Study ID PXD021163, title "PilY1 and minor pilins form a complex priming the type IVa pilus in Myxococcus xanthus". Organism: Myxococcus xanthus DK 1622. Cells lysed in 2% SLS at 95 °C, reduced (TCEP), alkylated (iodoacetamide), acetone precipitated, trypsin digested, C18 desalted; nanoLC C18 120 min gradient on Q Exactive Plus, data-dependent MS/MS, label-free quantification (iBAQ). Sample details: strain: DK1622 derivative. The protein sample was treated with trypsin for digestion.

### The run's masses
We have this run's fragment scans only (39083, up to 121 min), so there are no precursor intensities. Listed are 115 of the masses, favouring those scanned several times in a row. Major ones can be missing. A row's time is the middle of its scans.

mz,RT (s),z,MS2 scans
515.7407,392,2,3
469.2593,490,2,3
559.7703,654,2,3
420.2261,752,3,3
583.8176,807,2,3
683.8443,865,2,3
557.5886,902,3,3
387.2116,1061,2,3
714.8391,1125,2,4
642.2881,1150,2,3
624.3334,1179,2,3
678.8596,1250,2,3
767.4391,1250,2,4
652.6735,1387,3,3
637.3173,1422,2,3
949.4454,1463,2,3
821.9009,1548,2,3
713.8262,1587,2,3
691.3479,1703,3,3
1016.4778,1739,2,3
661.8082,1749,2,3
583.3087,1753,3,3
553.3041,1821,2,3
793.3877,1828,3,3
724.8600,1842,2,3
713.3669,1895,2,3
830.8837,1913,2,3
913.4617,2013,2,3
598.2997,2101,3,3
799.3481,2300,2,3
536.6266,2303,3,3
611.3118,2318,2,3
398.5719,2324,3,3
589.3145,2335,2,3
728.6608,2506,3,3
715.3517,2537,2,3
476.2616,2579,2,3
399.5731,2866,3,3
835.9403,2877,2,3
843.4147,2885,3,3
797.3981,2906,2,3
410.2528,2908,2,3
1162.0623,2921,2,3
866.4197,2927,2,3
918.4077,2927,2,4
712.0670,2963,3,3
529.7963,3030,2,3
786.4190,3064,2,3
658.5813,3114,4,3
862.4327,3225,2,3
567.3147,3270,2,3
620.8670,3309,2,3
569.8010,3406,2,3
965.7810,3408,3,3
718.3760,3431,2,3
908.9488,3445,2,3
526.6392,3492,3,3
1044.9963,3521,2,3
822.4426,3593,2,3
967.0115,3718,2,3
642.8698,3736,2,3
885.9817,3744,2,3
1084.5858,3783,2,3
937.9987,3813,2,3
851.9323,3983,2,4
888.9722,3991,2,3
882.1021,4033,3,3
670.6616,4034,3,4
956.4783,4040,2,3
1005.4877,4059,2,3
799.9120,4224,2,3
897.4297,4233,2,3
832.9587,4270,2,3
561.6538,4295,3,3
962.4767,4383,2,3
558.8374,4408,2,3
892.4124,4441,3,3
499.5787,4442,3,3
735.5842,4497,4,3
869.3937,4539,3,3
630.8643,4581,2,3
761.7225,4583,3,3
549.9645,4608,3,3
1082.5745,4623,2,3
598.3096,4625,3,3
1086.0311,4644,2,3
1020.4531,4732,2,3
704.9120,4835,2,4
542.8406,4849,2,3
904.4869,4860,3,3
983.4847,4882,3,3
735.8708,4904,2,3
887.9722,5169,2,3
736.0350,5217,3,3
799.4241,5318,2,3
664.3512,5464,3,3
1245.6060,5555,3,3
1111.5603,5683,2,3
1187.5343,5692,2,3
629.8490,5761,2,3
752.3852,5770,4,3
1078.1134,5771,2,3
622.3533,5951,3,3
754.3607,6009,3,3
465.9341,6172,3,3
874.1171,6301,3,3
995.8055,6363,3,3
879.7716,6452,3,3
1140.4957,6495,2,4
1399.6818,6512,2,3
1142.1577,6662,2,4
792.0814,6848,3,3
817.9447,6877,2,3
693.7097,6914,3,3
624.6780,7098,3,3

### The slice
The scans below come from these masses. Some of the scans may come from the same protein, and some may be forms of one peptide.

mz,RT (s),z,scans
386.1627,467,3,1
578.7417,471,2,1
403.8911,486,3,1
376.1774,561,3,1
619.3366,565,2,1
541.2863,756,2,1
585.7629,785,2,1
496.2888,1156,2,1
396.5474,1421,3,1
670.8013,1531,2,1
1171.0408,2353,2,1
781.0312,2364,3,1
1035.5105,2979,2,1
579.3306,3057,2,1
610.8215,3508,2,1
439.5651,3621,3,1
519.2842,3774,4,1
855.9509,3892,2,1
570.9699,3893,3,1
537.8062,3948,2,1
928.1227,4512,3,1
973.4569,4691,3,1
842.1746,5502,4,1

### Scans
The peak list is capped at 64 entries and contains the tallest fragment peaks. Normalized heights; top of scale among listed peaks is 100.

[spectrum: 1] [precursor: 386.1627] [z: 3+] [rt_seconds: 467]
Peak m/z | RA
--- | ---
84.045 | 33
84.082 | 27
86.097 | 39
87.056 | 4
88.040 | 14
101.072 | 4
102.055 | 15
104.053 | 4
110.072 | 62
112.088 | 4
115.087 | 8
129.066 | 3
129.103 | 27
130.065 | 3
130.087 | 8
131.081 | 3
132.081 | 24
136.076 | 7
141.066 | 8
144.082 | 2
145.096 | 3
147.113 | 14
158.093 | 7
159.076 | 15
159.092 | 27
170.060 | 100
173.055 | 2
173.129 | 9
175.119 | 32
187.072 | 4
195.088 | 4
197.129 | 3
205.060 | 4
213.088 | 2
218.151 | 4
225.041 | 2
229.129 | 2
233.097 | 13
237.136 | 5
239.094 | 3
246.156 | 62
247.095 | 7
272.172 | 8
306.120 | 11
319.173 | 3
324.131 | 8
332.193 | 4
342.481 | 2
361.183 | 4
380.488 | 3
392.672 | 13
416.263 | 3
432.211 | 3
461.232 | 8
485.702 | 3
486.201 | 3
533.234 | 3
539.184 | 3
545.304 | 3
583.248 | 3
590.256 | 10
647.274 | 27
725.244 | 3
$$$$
Proposed sequence: WGEHGGGDDAR
ID confidence: almost certain
Source protein: Tetratricopeptide repeat protein (MXAN_5319, Q1D1K3)
Ions assigned: 84.045 [E-H2O immonium]; 88.040 [D immonium]; 102.055 [E immonium]; 110.072 [H immonium]; 112.088 [R-NH3 immonium]; 158.093 [y1-NH3]; 159.092 [W immonium]; 175.119 [y1]; 229.129 [y2-NH3]; 246.156 [y2]; 306.120 [int GEH-H2O]; 324.131 [int GEH]; 361.183 [y3]; 380.488 [p-NH3+++]; 392.672 [y8++]; 485.702 [y10++]; 486.201 [y10++ iso1]; 533.234 [y5]; 590.256 [y6]; 647.274 [y7]

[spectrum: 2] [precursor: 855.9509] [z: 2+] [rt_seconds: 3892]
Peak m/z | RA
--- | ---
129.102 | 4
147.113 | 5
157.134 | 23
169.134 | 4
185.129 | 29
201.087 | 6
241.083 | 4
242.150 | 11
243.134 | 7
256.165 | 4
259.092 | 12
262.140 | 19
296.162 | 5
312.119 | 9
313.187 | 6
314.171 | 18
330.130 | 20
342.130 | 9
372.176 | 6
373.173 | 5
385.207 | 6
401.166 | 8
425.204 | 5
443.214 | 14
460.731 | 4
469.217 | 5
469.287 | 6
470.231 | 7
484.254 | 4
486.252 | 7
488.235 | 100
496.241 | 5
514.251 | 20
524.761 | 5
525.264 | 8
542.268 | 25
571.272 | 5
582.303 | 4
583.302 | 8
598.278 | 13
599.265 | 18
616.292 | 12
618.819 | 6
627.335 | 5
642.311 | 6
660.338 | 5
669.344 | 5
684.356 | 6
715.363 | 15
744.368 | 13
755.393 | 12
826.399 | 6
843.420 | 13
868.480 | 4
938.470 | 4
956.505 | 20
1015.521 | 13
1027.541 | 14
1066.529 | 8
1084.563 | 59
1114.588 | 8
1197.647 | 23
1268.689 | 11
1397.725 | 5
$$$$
Proposed sequence: ALEEALGALQVQPEDK
ID confidence: almost certain
Source protein: Tetratricopeptide repeat protein (MXAN_5319, Q1D1K3)
Ions assigned: 129.102 [y1-H2O]; 147.113 [y1]; 157.134 [a2]; 185.129 [b2]; 201.087 [int EA]; 241.083 [int EE-H2O]; 242.150 [int LQ]; 243.134 [int LE]; 259.092 [int EE]; 262.140 [y2]; 296.162 [b3-H2O]; 312.119 [int EEA-H2O]; 313.187 [int ALQ]; 314.171 [b3]; 330.130 [int EEA]; 342.130 [int PED]; 372.176 [int LEE]; 373.173 [y3-H2O]; 425.204 [b4-H2O]; 443.214 [b4]; 486.252 [a5]; 488.235 [y4]; 496.241 [b5-H2O]; 514.251 [b5]; 598.278 [y5-H2O]; 599.265 [y5-NH3]; 616.292 [y5]; 627.335 [b6]; 684.356 [b7]; 715.363 [y6]; 755.393 [b8]; 826.399 [y7-NH3]; 843.420 [y7]; 868.480 [b9]; 956.505 [y8]; 1027.541 [y9]; 1084.563 [y10]; 1197.647 [y11]; 1268.689 [y12]; 1397.725 [y13]
Apparently also in the isolation window: RAEGQPPTTQVATLVGTLPYHEAK/3 at m/z 855.46, with 484.254 [y4]; 542.268 [b5]; 744.368 [y6]; 938.470 [b9]; 1015.521 [y9]; 1066.529 [b10]; 1114.588 [y10]

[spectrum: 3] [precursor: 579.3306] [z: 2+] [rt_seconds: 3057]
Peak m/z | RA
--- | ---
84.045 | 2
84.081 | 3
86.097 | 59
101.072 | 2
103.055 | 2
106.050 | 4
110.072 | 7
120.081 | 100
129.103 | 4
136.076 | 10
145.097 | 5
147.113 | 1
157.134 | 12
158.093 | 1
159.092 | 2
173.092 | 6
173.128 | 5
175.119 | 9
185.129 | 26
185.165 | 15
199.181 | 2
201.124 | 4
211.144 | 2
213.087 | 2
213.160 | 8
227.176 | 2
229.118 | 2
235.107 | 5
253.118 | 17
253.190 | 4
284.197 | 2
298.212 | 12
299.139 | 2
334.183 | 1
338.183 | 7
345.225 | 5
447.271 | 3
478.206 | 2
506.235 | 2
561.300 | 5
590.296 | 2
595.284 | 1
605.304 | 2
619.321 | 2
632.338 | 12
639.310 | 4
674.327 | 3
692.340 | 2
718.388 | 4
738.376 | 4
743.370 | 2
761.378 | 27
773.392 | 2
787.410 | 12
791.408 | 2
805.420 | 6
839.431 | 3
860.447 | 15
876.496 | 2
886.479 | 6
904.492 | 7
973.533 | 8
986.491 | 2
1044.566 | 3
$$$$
Proposed sequence: LALVEASEGIR
ID confidence: almost certain
Source protein: TIGR02265 family protein (MXAN_7408, Q1CVQ9)
Ions assigned: 84.045 [E-H2O immonium]; 86.097 [L/I immonium]; 157.134 [a2]; 158.093 [y1-NH3]; 175.119 [y1]; 185.129 [b2]; 284.197 [int ALV]; 298.212 [b3]; 345.225 [y3]; 561.300 [y5]; 632.338 [y6]; 743.370 [y7-H2O]; 761.378 [y7]; 860.447 [y8]; 973.533 [y9]; 1044.566 [y10]
Apparently also in the isolation window: TAFTVSVDYR/2 at m/z 579.79, with 173.092 [b2]; 338.183 [y2]; 639.310 [y5]; 738.376 [y6]; 839.431 [y7]; 986.491 [y8]

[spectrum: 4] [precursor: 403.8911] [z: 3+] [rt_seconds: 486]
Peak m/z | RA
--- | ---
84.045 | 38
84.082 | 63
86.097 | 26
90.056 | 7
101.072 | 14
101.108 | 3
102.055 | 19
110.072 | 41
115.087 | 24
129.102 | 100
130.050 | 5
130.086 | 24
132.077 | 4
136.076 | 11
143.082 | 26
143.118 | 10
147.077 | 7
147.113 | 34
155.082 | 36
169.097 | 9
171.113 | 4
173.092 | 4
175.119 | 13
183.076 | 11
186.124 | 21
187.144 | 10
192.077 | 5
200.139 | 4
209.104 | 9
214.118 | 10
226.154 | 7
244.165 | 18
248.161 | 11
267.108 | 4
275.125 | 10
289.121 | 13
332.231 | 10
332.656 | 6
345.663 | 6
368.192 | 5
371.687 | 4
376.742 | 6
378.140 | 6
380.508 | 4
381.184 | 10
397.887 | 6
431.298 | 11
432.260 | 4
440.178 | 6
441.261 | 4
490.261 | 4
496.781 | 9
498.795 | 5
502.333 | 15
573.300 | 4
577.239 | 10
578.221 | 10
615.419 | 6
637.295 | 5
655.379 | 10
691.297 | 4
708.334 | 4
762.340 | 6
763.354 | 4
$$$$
Proposed sequence: QAEEHLAVGKK
ID confidence: almost certain
Source protein: Tetratricopeptide repeat protein (MXAN_5319, Q1D1K3)
Ions assigned: 84.045 [E-H2O immonium]; 84.082 [K-NH3 immonium]; 86.097 [L/I immonium]; 101.072 [a1]; 101.108 [K immonium]; 102.055 [E immonium]; 110.072 [H immonium]; 129.102 [y1-H2O]; 130.086 [y1-NH3]; 147.113 [y1]; 183.076 [b2-NH3]; 289.121 [b5-H2O++]; 332.231 [y3]; 345.663 [b6-H2O++]; 376.742 [y7++]; 381.184 [b7-H2O++]; 397.887 [p-H2O+++]; 431.298 [y4]; 432.260 [y8-H2O++]; 440.178 [b4-H2O]; 441.261 [y8++]; 496.781 [y9-H2O++]; 502.333 [y5]; 577.239 [b5-H2O]; 578.221 [b5-NH3]; 615.419 [y6]; 691.297 [b6-NH3]; 708.334 [b6]; 762.340 [b7-NH3]

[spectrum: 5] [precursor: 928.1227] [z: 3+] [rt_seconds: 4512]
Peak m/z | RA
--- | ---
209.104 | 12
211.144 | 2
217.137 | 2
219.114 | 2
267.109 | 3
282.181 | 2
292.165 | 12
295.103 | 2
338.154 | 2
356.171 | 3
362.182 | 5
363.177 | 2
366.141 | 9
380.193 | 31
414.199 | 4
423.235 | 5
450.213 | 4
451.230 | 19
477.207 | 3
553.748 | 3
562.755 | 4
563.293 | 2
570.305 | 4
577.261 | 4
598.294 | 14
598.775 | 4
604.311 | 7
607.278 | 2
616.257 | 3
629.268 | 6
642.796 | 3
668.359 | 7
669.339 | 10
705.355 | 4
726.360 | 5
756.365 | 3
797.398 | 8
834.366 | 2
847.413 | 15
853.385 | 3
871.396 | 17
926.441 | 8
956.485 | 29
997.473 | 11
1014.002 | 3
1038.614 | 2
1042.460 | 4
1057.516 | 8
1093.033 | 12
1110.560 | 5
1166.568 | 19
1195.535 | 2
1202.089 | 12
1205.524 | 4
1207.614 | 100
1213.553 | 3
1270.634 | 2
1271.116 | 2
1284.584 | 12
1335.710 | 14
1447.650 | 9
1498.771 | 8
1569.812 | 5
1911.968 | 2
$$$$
Proposed sequence: LEHAFASDPSSAAYKPLAEAYLSMGR
ID confidence: almost certain
Source protein: Tetratricopeptide repeat protein (MXAN_5319, Q1D1K3)
Ions assigned: 209.104 [int HA]; 211.144 [int PL]; 219.114 [int AF]; 267.109 [int EH]; 282.181 [int PLA]; 292.165 [int YK]; 356.171 [int HAF]; 362.182 [b3-H2O]; 363.177 [y3]; 380.193 [b3]; 414.199 [int PSSAA]; 423.235 [a4]; 450.213 [y4]; 451.230 [b4]; 562.755 [b11-H2O++]; 563.293 [y5]; 570.305 [a5]; 577.261 [int PSSAAY]; 598.294 [b5]; 604.311 [y11++]; 607.278 [b12++]; 642.796 [b13++]; 668.359 [y12++]; 669.339 [b6]; 726.360 [y6]; 756.365 [b7]; 797.398 [y7]; 847.413 [y24+++]; 853.385 [b8-H2O]; 871.396 [b8]; 926.441 [y8]; 956.485 [y18++]; 997.473 [y9]; 1014.002 [y19++]; 1057.516 [y20++]; 1093.033 [y21++]; 1110.560 [y10]; 1166.568 [y22++]; 1195.535 [b12-H2O]; 1202.089 [y23++]; 1207.614 [y11]; 1213.553 [b12]; 1284.584 [b13]; 1335.710 [y12]; 1447.650 [b14]; 1498.771 [y13]; 1569.812 [y14]; 1911.968 [y18]

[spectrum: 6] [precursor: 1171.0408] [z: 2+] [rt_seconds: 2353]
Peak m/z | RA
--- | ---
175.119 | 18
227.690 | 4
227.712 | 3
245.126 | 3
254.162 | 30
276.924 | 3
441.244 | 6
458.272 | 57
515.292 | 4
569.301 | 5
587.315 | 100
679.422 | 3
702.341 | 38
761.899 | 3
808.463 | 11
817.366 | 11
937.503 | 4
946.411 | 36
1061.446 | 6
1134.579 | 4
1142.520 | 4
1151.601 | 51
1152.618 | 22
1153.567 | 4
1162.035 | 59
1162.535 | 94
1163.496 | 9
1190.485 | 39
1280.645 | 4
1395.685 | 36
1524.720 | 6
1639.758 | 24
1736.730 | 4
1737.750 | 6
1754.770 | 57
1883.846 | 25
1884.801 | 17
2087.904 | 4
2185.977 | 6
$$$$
Proposed sequence: RPQVVVEEVDEDEDDEPVSR
ID confidence: almost certain
Source protein: Tetratricopeptide repeat protein (MXAN_5319, Q1D1K3)
Ions assigned: 175.119 [y1]; 245.126 [y2-NH3]; 254.162 [b2]; 441.244 [y4-NH3]; 458.272 [y4]; 569.301 [y5-H2O]; 587.315 [y5]; 679.422 [b6]; 702.341 [y6]; 808.463 [b7]; 817.366 [y7]; 937.503 [b8]; 946.411 [y8]; 1061.446 [y9]; 1134.579 [b10-NH3]; 1151.601 [b10]; 1162.035 [p-H2O++]; 1162.535 [p-NH3++]; 1190.485 [y10]; 1280.645 [b11]; 1395.685 [b12]; 1524.720 [b13]; 1639.758 [b14]; 1736.730 [b15-H2O]; 1737.750 [b15-NH3]; 1754.770 [b15]; 1883.846 [b16]; 2087.904 [y18]

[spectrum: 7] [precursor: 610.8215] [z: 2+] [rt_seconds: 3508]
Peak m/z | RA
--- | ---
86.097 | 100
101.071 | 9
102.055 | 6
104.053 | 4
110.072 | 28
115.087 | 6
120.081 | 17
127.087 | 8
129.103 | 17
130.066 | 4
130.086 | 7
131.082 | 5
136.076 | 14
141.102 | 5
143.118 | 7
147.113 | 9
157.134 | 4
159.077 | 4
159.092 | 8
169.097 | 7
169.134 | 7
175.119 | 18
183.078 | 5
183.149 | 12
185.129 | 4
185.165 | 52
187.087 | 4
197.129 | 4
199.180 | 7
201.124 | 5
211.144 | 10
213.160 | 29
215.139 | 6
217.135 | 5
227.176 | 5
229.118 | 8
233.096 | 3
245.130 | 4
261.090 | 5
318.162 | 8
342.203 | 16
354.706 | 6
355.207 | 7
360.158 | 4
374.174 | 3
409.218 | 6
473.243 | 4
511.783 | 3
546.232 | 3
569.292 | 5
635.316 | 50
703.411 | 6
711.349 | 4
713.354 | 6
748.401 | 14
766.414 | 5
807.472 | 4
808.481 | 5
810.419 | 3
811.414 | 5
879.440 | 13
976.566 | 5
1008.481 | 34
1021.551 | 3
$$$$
Proposed sequence: LVEMLPEAYR
ID confidence: almost certain
Source protein: TIGR02265 family protein (MXAN_7408, Q1CVQ9)
Ions assigned: 86.097 [L/I immonium]; 102.055 [E immonium]; 104.053 [M immonium]; 136.076 [Y immonium]; 175.119 [y1]; 183.149 [int LP-CO]; 185.165 [a2]; 201.124 [int VE-CO]; 211.144 [int LP]; 213.160 [b2]; 229.118 [int VE]; 233.096 [int EM-CO]; 245.130 [int ML]; 261.090 [int EM]; 318.162 [y5++]; 342.203 [b3]; 360.158 [int VEM]; 374.174 [int EML]; 409.218 [y3]; 473.243 [b4]; 635.316 [y5]; 748.401 [y6]; 879.440 [y7]; 1008.481 [y8]

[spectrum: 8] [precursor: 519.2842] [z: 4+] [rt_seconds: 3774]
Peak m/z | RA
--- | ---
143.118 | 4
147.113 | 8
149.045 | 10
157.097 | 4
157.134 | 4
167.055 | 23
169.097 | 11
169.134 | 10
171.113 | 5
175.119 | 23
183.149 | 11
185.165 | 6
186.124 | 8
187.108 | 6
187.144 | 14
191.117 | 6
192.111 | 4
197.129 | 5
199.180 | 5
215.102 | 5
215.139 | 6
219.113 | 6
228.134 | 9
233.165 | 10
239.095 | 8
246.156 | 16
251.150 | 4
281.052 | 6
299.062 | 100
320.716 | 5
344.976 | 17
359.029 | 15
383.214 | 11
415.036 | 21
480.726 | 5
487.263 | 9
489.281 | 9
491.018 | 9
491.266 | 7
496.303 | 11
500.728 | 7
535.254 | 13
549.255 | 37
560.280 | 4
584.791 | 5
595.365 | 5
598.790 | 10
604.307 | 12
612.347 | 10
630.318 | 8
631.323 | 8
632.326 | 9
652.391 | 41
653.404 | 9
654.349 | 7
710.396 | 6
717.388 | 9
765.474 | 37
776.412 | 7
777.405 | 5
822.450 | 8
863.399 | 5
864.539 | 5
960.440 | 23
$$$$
Proposed sequence: IPVYRDDVDHVIGVLHAR
ID confidence: almost certain
Source protein: CBS/transporter associated domain protein (MXAN_1301, Q1DCR5)
Ions assigned: 175.119 [y1]; 183.149 [a2]; 192.111 [y3++]; 246.156 [y2]; 383.214 [y3]; 491.018 [y17++++]; 491.266 [y17++++ iso1]; 496.303 [y4]; 595.365 [y5]; 612.347 [b5-NH3]; 631.323 [int PVYRD]; 652.391 [y6]; 654.349 [y17+++]; 765.474 [y7]; 864.539 [y8]

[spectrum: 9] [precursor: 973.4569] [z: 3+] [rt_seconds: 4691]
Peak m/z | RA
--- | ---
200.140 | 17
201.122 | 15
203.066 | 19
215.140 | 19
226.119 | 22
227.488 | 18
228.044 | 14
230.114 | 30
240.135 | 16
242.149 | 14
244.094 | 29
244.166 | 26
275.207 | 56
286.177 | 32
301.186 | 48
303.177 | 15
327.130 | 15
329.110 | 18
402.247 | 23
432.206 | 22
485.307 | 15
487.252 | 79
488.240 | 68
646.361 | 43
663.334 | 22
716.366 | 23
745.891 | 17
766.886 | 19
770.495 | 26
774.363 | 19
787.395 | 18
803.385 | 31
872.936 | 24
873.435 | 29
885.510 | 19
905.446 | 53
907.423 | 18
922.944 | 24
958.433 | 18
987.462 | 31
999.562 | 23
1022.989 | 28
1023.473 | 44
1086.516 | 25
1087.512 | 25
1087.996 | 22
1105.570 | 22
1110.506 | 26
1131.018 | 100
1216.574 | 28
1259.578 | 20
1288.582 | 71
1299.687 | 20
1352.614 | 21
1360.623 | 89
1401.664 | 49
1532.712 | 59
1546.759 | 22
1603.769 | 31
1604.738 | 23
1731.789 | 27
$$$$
Proposed sequence: no peptide assigned

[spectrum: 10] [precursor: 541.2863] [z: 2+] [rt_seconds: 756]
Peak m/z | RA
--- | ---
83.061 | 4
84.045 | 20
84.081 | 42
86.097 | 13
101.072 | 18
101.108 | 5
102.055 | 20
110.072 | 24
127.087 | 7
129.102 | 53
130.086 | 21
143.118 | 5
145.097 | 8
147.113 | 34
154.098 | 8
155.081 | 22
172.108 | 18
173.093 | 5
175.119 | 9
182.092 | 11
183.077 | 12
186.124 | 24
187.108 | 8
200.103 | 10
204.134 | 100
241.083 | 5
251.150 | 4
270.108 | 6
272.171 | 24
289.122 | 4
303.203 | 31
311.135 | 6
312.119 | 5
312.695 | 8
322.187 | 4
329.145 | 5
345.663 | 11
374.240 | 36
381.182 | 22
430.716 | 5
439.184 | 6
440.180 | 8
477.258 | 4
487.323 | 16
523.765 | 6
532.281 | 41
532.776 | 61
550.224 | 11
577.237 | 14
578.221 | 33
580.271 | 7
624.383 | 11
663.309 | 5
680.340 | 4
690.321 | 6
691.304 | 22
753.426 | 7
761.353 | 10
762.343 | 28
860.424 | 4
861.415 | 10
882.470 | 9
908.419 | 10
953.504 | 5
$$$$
Against scan 4, this peptide measures about 128.09 Da lighter. The peaks in common include scan 4's y1. Shifted by that mass, divided by the ion's charge: that scan's y3 to 204.134 (y2 here), y4 to 303.203 (y3 here), y5 to 374.240 (y4 here), y6 to 487.323 (y5 here), y7++ to 312.695 (y6++ here).
Proposed sequence: QAEEHLAVGK
ID confidence: almost certain
Source protein: Tetratricopeptide repeat protein (MXAN_5319, Q1D1K3)
Ions assigned: 84.045 [E-H2O immonium]; 84.081 [K-NH3 immonium]; 86.097 [L/I immonium]; 101.072 [a1]; 101.108 [K immonium]; 102.055 [E immonium]; 110.072 [H immonium]; 129.102 [y1-H2O]; 130.086 [y1-NH3]; 147.113 [y1]; 172.108 [a2]; 182.092 [b2-H2O]; 183.077 [b2-NH3]; 186.124 [y2-H2O]; 187.108 [y2-NH3]; 200.103 [b2]; 204.134 [y2]; 251.150 [int HL]; 289.122 [b5-H2O++]; 303.203 [y3]; 311.135 [b3-H2O]; 312.119 [b3-NH3]; 312.695 [y6++]; 322.187 [int HLA]; 329.145 [b3]; 345.663 [b6-H2O++]; 374.240 [y4]; 381.182 [b7-H2O++]; 430.716 [b8-H2O++]; 440.180 [b4-H2O]; 477.258 [y9++]; 487.323 [y5]; 532.281 [p-H2O++]; 532.776 [p-NH3++]; 577.237 [b5-H2O]; 578.221 [b5-NH3]; 624.383 [y6]; 690.321 [b6-H2O]; 691.304 [b6-NH3]; 753.426 [y7]; 761.353 [b7-H2O]; 762.343 [b7-NH3]; 860.424 [b8-H2O]; 861.415 [b8-NH3]; 882.470 [y8]; 953.504 [y9]

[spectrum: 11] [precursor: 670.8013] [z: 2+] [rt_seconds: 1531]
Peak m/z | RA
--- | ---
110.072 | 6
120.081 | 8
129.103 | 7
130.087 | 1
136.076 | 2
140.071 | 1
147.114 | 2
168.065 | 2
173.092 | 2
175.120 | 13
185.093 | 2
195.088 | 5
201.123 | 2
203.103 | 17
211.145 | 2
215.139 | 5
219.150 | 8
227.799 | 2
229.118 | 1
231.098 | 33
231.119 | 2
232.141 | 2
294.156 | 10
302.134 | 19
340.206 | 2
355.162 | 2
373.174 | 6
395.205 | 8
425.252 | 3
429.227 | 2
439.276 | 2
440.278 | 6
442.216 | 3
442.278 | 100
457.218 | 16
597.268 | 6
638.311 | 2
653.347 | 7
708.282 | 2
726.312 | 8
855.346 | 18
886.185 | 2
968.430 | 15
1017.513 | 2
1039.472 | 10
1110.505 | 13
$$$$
Proposed sequence: TEAALEESDYGR
ID confidence: almost certain
Source protein: DUF58 domain-containing protein (MXAN_4679, Q1D3C8)
Ions assigned: 136.076 [Y immonium]; 175.120 [y1]; 203.103 [a2]; 231.098 [b2]; 232.141 [y2]; 302.134 [b3]; 355.162 [b4-H2O]; 373.174 [b4]; 395.205 [y3]; 597.268 [y5]; 708.282 [y6-H2O]; 726.312 [y6]; 855.346 [y7]; 968.430 [y8]; 1039.472 [y9]; 1110.505 [y10]

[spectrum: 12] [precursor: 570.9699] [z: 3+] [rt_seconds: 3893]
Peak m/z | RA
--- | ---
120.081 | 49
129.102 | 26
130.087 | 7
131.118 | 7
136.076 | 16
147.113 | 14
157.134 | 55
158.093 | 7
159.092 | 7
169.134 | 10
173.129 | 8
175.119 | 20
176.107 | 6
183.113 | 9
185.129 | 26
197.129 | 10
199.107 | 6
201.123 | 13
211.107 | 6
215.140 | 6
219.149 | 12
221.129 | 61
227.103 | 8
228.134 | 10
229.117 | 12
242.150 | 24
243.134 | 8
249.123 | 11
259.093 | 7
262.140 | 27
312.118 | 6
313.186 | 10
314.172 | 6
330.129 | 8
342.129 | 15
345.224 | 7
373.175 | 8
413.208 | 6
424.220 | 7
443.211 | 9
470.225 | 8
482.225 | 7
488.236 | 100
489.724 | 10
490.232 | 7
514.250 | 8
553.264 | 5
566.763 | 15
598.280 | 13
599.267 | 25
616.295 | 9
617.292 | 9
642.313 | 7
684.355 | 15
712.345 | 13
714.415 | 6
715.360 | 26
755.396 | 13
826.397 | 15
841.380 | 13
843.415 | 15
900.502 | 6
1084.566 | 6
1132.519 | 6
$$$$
The same neutral mass as scan 2, in a different charge state and at about the same time. The peaks in common include scan 2's b8, y1, y2, y4, y5, y6, y7 and y10.
Proposed sequence: ALEEALGALQVQPEDK
ID confidence: almost certain
Source protein: Tetratricopeptide repeat protein (MXAN_5319, Q1D1K3)
Ions assigned: 129.102 [y1-H2O]; 130.087 [y1-NH3]; 147.113 [y1]; 157.134 [a2]; 185.129 [b2]; 199.107 [int PE-CO]; 215.140 [int LE-CO]; 227.103 [int PE]; 228.134 [int QV]; 242.150 [int LQ]; 243.134 [int LE]; 259.093 [int EE]; 262.140 [y2]; 312.118 [int EEA-H2O]; 313.186 [int ALQ]; 314.172 [b3]; 330.129 [int EEA]; 342.129 [int PED]; 373.175 [y3-H2O]; 413.208 [y7-H2O++]; 443.211 [b4]; 470.225 [y4-H2O]; 488.236 [y4]; 514.250 [b5]; 598.280 [y5-H2O]; 599.267 [y5-NH3]; 616.295 [y5]; 684.355 [b7]; 715.360 [y6]; 755.396 [b8]; 826.397 [y7-NH3]; 843.415 [y7]; 1084.566 [y10]

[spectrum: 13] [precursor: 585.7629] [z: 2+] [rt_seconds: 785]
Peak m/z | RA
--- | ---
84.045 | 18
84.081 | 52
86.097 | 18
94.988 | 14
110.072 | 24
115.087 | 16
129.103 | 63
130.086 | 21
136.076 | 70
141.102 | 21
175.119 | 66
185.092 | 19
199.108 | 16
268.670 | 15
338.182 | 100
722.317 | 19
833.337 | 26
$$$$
Proposed sequence: EYRPGDDYR
ID confidence: highly likely
Source protein: DUF58 domain-containing protein (MXAN_4679, Q1D3C8)
Ions assigned: 84.045 [E-H2O immonium]; 136.076 [Y immonium]; 175.119 [y1]; 338.182 [y2]; 722.317 [y6]; 833.337 [b7]

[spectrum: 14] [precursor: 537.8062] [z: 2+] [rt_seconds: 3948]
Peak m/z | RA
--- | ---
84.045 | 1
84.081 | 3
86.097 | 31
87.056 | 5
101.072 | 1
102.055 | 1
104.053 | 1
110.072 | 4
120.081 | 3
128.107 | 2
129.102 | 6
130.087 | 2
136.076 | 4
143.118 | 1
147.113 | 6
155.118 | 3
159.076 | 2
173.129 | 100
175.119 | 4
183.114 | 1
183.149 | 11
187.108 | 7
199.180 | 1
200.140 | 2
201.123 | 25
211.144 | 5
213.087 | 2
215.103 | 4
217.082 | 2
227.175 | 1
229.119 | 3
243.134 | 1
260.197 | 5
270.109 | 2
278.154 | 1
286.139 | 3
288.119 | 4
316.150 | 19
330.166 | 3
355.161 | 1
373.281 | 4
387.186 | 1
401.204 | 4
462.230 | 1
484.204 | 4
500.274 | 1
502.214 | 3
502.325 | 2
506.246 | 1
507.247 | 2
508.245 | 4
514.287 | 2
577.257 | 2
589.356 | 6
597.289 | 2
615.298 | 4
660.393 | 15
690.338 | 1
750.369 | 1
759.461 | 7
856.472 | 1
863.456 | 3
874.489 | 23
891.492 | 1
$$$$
Proposed sequence: SLDVASELLK
ID confidence: almost certain
Source protein: Tetratricopeptide repeat protein (MXAN_5319, Q1D1K3)
Ions assigned: 84.045 [E-H2O immonium]; 84.081 [K-NH3 immonium]; 86.097 [L/I immonium]; 102.055 [E immonium]; 129.102 [y1-H2O]; 130.087 [y1-NH3]; 147.113 [y1]; 159.076 [int AS]; 173.129 [a2]; 183.114 [b2-H2O]; 187.108 [int DV-CO]; 199.180 [int LL-CO]; 201.123 [b2]; 215.103 [int DV]; 217.082 [int SE]; 227.175 [int LL]; 229.119 [int LD]; 243.134 [int EL]; 260.197 [y2]; 270.109 [int ASE-H2O]; 286.139 [int DVA]; 288.119 [int ASE]; 316.150 [b3]; 330.166 [int SEL]; 373.281 [y3]; 387.186 [int VASE]; 401.204 [int ASEL]; 502.325 [y4]; 589.356 [y5]; 660.393 [y6]; 759.461 [y7]; 856.472 [y8-H2O]; 874.489 [y8]

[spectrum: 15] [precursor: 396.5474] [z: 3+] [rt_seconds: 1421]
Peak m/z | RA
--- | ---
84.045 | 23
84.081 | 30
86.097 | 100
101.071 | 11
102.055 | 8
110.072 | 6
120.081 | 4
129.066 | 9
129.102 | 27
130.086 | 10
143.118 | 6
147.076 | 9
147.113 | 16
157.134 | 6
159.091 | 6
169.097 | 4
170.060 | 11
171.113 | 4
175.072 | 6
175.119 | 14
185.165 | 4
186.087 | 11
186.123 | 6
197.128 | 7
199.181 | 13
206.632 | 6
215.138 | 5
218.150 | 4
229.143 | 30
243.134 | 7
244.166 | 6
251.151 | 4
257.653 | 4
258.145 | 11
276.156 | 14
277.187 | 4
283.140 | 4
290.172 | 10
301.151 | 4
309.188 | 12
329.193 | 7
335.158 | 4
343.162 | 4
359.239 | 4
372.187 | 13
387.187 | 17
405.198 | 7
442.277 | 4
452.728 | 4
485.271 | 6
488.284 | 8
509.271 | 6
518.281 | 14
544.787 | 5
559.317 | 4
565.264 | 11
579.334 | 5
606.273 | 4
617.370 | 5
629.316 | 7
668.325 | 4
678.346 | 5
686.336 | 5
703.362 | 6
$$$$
Proposed sequence: GKDALGQLEEK
ID confidence: almost certain
Source protein: Tetratricopeptide repeat protein (MXAN_5319, Q1D1K3)
Ions assigned: 84.045 [E-H2O immonium]; 84.081 [K-NH3 immonium]; 86.097 [L/I immonium]; 101.071 [Q immonium]; 102.055 [E immonium]; 129.102 [y1-H2O]; 130.086 [y1-NH3]; 147.113 [y1]; 169.097 [b2-NH3]; 186.123 [b2]; 258.145 [y2-H2O]; 276.156 [y2]; 283.140 [b3-H2O]; 301.151 [b3]; 372.187 [b4]; 387.187 [y3-H2O]; 405.198 [y3]; 485.271 [b5]; 518.281 [y4]; 629.316 [y5-NH3]; 686.336 [y6-NH3]; 703.362 [y6]

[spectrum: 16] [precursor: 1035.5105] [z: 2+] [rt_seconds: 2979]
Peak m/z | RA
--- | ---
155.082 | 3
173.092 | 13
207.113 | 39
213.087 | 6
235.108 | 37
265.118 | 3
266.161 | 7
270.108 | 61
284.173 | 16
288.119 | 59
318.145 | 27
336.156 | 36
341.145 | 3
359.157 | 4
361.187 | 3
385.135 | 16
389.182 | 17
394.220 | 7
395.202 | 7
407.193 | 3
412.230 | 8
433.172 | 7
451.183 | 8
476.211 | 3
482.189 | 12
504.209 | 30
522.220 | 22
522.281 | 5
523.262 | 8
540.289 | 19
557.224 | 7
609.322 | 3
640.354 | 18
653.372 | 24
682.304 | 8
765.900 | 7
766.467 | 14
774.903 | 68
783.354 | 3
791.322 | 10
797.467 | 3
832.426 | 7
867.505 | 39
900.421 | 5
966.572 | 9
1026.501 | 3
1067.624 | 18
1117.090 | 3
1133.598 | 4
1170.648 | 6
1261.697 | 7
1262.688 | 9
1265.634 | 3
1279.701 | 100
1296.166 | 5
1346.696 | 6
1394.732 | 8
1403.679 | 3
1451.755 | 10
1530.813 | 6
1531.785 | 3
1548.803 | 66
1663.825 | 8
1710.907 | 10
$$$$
Proposed sequence: AYTADPGDPDTVTLLQQHK
ID confidence: almost certain
Source protein: Tetratricopeptide repeat protein (MXAN_5319, Q1D1K3)
Ions assigned: 155.082 [int PG]; 173.092 [int TA]; 207.113 [a2]; 213.087 [int DP]; 235.108 [b2]; 265.118 [int YT]; 266.161 [y2-H2O]; 270.108 [int DPG]; 284.173 [y2]; 288.119 [int TAD]; 318.145 [b3-H2O]; 336.156 [b3]; 341.145 [int ADPG]; 385.135 [int DPGD]; 389.182 [b4-H2O]; 394.220 [y3-H2O]; 395.202 [y3-NH3]; 407.193 [b4]; 412.230 [y3]; 451.183 [int YTAD]; 482.189 [int PGDPD]; 504.209 [b5-H2O]; 522.220 [b5]; 522.281 [y4-H2O]; 523.262 [y4-NH3]; 540.289 [y4]; 640.354 [y11++]; 653.372 [y5]; 765.900 [y14-H2O++]; 774.903 [y14++]; 791.322 [b8]; 832.426 [y15++]; 867.505 [y7]; 966.572 [y8]; 1026.501 [p-H2O++]; 1067.624 [y9]; 1261.697 [y11-H2O]; 1279.701 [y11]; 1394.732 [y12]; 1451.755 [y13]; 1531.785 [y14-NH3]; 1548.803 [y14]; 1663.825 [y15]

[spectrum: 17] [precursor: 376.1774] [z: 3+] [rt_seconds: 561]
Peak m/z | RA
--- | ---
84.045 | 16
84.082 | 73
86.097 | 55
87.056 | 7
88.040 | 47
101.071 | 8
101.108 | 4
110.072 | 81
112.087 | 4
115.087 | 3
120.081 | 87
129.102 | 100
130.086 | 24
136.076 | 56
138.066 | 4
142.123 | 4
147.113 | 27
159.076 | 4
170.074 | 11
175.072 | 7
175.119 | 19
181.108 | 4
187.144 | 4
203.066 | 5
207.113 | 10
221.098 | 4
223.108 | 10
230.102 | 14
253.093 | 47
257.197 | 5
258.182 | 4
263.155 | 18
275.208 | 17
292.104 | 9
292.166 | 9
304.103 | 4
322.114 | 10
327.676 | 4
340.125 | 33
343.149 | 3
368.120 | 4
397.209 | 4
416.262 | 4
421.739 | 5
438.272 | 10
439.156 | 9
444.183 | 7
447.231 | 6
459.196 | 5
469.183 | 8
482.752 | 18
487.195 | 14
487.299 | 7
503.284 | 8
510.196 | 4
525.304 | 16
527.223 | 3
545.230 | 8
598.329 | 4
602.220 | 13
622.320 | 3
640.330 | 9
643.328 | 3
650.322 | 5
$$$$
Proposed sequence: HDSFDSYKK
ID confidence: almost certain
Source protein: Tetratricopeptide repeat protein (MXAN_5319, Q1D1K3)
Ions assigned: 84.082 [K-NH3 immonium]; 88.040 [D immonium]; 101.108 [K immonium]; 110.072 [H immonium]; 120.081 [F immonium]; 129.102 [y1-H2O]; 130.086 [y1-NH3]; 136.076 [Y immonium]; 147.113 [y1]; 175.072 [int DS-CO]; 203.066 [int DS]; 253.093 [b2]; 257.197 [y2-H2O]; 258.182 [y2-NH3]; 263.155 [y4++]; 275.208 [y2]; 292.166 [int YK]; 322.114 [b3-H2O]; 340.125 [b3]; 438.272 [y3]; 459.196 [a4]; 469.183 [b4-H2O]; 487.195 [b4]; 525.304 [y4]; 602.220 [b5]; 622.320 [y5-H2O]; 640.330 [y5]

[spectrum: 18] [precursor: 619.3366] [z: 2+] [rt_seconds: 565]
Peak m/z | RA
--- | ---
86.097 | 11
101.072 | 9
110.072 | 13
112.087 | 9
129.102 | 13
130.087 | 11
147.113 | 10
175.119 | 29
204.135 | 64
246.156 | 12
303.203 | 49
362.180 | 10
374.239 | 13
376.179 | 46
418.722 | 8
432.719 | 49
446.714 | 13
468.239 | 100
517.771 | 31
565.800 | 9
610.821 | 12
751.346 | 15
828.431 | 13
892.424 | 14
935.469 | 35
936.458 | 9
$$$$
Relative to scan 10, this peptide measures about 156.10 Da heavier. Shared peaks include scan 10's y1, y2, y3 and y4.
Proposed sequence: RQAEEHLAVGK
ID confidence: almost certain
Source protein: Tetratricopeptide repeat protein (MXAN_5319, Q1D1K3)
Ions assigned: 86.097 [L/I immonium]; 101.072 [Q immonium]; 110.072 [H immonium]; 112.087 [R-NH3 immonium]; 129.102 [y1-H2O]; 130.087 [y1-NH3]; 147.113 [y1]; 204.135 [y2]; 303.203 [y3]; 374.239 [y4]; 376.179 [b6++]; 432.719 [b7++]; 468.239 [b8++]; 517.771 [b9++]; 610.821 [p-NH3++]; 751.346 [b6]; 935.469 [b8]

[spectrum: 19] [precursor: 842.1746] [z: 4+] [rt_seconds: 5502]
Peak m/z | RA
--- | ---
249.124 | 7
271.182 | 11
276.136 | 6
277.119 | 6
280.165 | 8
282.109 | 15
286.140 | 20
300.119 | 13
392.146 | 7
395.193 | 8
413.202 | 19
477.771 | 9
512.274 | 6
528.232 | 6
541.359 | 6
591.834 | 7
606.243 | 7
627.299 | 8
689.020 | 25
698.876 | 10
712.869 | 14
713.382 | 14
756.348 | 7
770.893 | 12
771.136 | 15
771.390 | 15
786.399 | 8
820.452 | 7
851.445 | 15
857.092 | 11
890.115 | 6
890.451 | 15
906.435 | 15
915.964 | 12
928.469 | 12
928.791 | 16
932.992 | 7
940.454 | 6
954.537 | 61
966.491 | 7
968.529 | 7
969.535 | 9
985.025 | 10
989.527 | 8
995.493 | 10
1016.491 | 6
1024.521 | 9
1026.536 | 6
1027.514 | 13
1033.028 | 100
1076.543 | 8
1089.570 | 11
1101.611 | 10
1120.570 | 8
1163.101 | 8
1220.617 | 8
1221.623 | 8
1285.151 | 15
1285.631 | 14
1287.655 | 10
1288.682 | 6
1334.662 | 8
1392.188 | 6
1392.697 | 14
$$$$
Proposed sequence: AVDPSLDVEDFIPHEYNLEVSSPGVDRPLR
ID confidence: highly likely
Source protein: Ribosome maturation factor RimP (rimP, Q1DAM9)
Ions assigned: 271.182 [y4++]; 282.109 [int DPS-H2O]; 286.140 [b3]; 300.119 [int DPS]; 392.146 [int EDF]; 413.202 [int DPSL]; 512.274 [int PSLDV]; 541.359 [y4]; 591.834 [y11++]; 689.020 [y18+++]; 770.893 [y27++++]; 851.445 [y15++]; 857.092 [y22+++]; 890.115 [y23+++]; 890.451 [y23+++ iso1]; 915.964 [y16++]; 928.469 [y24+++]; 1024.521 [y18-NH3++]; 1027.514 [y27+++]; 1033.028 [y18++]; 1089.570 [y19++]; 1163.101 [y20++]; 1220.617 [y21++]; 1285.151 [y22++]; 1334.662 [y23++]; 1392.188 [y24++]; 1392.697 [y24++ iso1]

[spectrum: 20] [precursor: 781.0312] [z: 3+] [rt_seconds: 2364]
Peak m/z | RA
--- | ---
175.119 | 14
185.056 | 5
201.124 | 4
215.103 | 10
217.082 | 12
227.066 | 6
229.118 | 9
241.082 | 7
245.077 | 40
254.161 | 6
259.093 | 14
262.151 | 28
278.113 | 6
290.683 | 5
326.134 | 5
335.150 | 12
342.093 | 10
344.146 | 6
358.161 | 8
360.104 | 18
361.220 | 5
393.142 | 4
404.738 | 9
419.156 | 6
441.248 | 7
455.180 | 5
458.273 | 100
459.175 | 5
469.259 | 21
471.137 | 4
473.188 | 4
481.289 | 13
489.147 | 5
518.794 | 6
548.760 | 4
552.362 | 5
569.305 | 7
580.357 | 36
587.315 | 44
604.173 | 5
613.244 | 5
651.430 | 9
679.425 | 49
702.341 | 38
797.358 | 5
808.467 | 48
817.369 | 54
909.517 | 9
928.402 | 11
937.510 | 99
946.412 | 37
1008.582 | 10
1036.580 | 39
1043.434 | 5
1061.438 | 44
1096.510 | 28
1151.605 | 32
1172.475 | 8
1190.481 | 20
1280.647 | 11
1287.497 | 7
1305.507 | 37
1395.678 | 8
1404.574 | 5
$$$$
The same neutral mass as scan 6, in a different charge state and at about the same time. Recurring here: scan 6's y1, y4, y5, y6, y7, y8, y9 and y10.
Proposed sequence: RPQVVVEEVDEDEDDEPVSR
ID confidence: almost certain
Source protein: Tetratricopeptide repeat protein (MXAN_5319, Q1D1K3)
Ions assigned: 175.119 [y1]; 201.124 [int VE-CO]; 215.103 [int VD]; 217.082 [int DE-CO]; 227.066 [int DE-H2O]; 229.118 [int VE]; 241.082 [int EE-H2O]; 245.077 [int DE]; 254.161 [b2]; 259.093 [int EE]; 262.151 [y2]; 290.683 [b5++]; 326.134 [int EVD-H2O]; 342.093 [int DED-H2O]; 344.146 [int EVD]; 358.161 [int VEE]; 360.104 [int DED]; 361.220 [y3]; 404.738 [b7++]; 441.248 [y4-NH3]; 458.273 [y4]; 459.175 [int VDED]; 469.259 [b8++]; 473.188 [int EEVD]; 481.289 [b4]; 489.147 [int DEDE]; 518.794 [b9++]; 552.362 [a5]; 569.305 [y5-H2O]; 580.357 [b5]; 587.315 [y5]; 651.430 [a6]; 679.425 [b6]; 702.341 [y6]; 808.467 [b7]; 817.369 [y7]; 909.517 [a8]; 928.402 [y8-H2O]; 937.510 [b8]; 946.412 [y8]; 1008.582 [a9]; 1036.580 [b9]; 1043.434 [y9-H2O]; 1061.438 [y9]; 1151.605 [b10]; 1172.475 [y10-H2O]; 1190.481 [y10]; 1280.647 [b11]; 1287.497 [y11-H2O]; 1305.507 [y11]; 1395.678 [b12]; 1404.574 [y12]

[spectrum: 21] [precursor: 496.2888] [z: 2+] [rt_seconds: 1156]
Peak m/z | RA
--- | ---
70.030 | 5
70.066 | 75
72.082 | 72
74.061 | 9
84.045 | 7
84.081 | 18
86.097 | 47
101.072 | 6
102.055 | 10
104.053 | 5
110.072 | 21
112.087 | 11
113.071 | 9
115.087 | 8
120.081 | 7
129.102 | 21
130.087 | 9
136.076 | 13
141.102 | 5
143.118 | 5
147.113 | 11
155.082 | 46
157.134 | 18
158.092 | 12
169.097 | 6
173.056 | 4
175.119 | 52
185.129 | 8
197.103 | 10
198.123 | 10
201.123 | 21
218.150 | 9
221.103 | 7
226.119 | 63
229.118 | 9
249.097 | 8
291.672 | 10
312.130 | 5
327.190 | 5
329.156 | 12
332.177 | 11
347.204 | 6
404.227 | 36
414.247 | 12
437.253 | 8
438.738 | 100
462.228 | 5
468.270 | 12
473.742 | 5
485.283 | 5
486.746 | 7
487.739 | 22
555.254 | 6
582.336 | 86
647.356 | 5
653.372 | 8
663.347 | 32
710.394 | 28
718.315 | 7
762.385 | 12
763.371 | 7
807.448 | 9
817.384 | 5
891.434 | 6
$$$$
Proposed sequence: LAPGAPAPAAR
ID confidence: almost certain
Source protein: 3-methyl-2-oxobutanoate hydroxymethyltransferase (panB, Q1DAN9)
Ions assigned: 70.066 [P immonium]; 86.097 [L/I immonium]; 112.087 [R-NH3 immonium]; 157.134 [a2]; 158.092 [y1-NH3]; 175.119 [y1]; 185.129 [b2]; 226.119 [int APG]; 291.672 [y6++]; 327.190 [y7++]; 404.227 [y9++]; 414.247 [y4]; 485.283 [y5]; 582.336 [y6]; 653.372 [y7]; 710.394 [y8]; 807.448 [y9]

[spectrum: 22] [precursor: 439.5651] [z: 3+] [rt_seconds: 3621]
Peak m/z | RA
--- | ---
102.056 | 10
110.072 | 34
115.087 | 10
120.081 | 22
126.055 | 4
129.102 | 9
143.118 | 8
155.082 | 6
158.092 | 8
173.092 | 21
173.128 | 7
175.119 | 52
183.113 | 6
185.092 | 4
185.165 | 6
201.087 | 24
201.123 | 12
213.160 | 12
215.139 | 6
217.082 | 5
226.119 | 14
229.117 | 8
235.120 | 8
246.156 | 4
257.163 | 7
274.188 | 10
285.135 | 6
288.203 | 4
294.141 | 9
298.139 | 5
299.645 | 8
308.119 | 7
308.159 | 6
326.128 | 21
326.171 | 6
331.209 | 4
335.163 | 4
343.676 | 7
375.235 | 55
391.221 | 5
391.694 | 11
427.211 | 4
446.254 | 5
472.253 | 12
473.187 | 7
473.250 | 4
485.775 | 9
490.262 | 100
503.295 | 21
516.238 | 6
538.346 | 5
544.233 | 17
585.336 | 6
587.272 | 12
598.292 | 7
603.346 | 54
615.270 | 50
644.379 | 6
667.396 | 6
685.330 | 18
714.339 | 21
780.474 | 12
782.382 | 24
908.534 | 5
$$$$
Proposed sequence: GMHFAAVLDTVR
ID confidence: almost certain
Source protein: TIGR02265 family protein (MXAN_7408, Q1CVQ9)
Ions assigned: 110.072 [H immonium]; 120.081 [F immonium]; 158.092 [y1-NH3]; 173.128 [int TV-CO]; 175.119 [y1]; 183.113 [int TV-H2O]; 185.165 [int VL-CO]; 201.123 [int TV]; 213.160 [int VL]; 217.082 [int DT]; 229.117 [int LD]; 257.163 [y2-NH3]; 274.188 [y2]; 285.135 [int HF]; 308.119 [b3-H2O]; 326.128 [b3]; 375.235 [y3]; 427.211 [int HFAA]; 472.253 [y4-H2O]; 490.262 [y4]; 516.238 [a5]; 544.233 [b5]; 585.336 [y5-H2O]; 587.272 [a6]; 603.346 [y5]; 615.270 [b6]; 714.339 [b7]

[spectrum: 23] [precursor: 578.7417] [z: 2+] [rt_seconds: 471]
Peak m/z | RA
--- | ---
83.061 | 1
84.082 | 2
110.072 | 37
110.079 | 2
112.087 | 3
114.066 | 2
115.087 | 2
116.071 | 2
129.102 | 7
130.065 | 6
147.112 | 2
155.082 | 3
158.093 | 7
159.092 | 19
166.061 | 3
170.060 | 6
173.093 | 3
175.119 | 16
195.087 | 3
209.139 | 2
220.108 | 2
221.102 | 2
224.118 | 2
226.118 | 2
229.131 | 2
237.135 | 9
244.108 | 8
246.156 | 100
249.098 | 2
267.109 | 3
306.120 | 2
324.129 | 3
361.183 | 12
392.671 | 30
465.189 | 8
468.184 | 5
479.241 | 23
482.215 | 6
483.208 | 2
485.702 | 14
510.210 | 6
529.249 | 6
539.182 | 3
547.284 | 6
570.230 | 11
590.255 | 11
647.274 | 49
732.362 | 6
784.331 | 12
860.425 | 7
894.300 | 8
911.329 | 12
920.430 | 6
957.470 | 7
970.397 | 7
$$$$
The same neutral mass as scan 1, at another charge and at about the same time. Recurring here: that scan's y1, y2, y3, y6, y7, y8++ and y10++.
Proposed sequence: WGEHGGGDDAR
ID confidence: almost certain
Source protein: Tetratricopeptide repeat protein (MXAN_5319, Q1D1K3)
Ions assigned: 110.072 [H immonium]; 112.087 [R-NH3 immonium]; 158.093 [y1-NH3]; 159.092 [W immonium]; 175.119 [y1]; 195.087 [int HG]; 229.131 [y2-NH3]; 244.108 [b2]; 246.156 [y2]; 249.098 [int EH-H2O]; 267.109 [int EH]; 306.120 [int GEH-H2O]; 324.129 [int GEH]; 361.183 [y3]; 392.671 [y8++]; 482.215 [a4]; 485.702 [y10++]; 510.210 [b4]; 570.230 [p-NH3++]; 590.255 [y6]; 647.274 [y7]; 784.331 [y8]; 911.329 [b9]; 970.397 [y10]

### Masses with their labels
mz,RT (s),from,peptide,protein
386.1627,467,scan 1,WGEHGGGDDAR,Tetratricopeptide repeat protein (Q1D1K3)
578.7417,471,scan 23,WGEHGGGDDAR,Tetratricopeptide repeat protein (Q1D1K3)
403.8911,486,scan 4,QAEEHLAVGKK,Tetratricopeptide repeat protein (Q1D1K3)
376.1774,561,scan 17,HDSFDSYKK,Tetratricopeptide repeat protein (Q1D1K3)
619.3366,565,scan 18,RQAEEHLAVGK,Tetratricopeptide repeat protein (Q1D1K3)
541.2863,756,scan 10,QAEEHLAVGK,Tetratricopeptide repeat protein (Q1D1K3)
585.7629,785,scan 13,EYRPGDDYR,DUF58 domain-containing protein (Q1D3C8)
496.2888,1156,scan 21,LAPGAPAPAAR,panB
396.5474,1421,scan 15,GKDALGQLEEK,Tetratricopeptide repeat protein (Q1D1K3)
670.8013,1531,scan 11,TEAALEESDYGR,DUF58 domain-containing protein (Q1D3C8)
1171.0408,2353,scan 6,RPQVVVEEVDEDEDDEPVSR,Tetratricopeptide repeat protein (Q1D1K3)
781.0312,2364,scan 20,RPQVVVEEVDEDEDDEPVSR,Tetratricopeptide repeat protein (Q1D1K3)
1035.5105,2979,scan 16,AYTADPGDPDTVTLLQQHK,Tetratricopeptide repeat protein (Q1D1K3)
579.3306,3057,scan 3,LALVEASEGIR,TIGR02265 family protein (Q1CVQ9)
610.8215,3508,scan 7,LVEMLPEAYR,TIGR02265 family protein (Q1CVQ9)
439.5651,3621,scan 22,GMHFAAVLDTVR,TIGR02265 family protein (Q1CVQ9)
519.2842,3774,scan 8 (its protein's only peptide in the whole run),IPVYRDDVDHVIGVLHAR,CBS/transporter associated domain protein (Q1DCR5) (rests on one peptide)
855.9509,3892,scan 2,ALEEALGALQVQPEDK,Tetratricopeptide repeat protein (Q1D1K3)
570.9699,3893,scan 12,ALEEALGALQVQPEDK,Tetratricopeptide repeat protein (Q1D1K3)
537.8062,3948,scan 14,SLDVASELLK,Tetratricopeptide repeat protein (Q1D1K3)
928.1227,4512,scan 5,LEHAFASDPSSAAYKPLAEAYLSMGR,Tetratricopeptide repeat protein (Q1D1K3)
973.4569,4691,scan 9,unlabelled,-
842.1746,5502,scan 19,AVDPSLDVEDFIPHEYNLEVSSPGVDRPLR,rimP

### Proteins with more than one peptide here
- Scans 1, 2, 4, 5, 6, 10, 12, 14, 15, 16, 17, 18, 20 and 23: 11 peptides of Tetratricopeptide repeat protein (MXAN_5319, Q1D1K3). These scans cover residues 71-96, 134-149, 175-193, 272-291, 336-354, 384-406 and 428-438 of its 841 residues.
- Scans 3, 7 and 22: 3 peptides of TIGR02265 family protein (MXAN_7408, Q1CVQ9). These scans cover residues 52-74 and 159-168 of its 236 residues.
- Scans 11 and 13: 2 peptides of DUF58 domain-containing protein (MXAN_4679, Q1D3C8). These scans cover residues 208-216 and 315-326 of its 445 residues.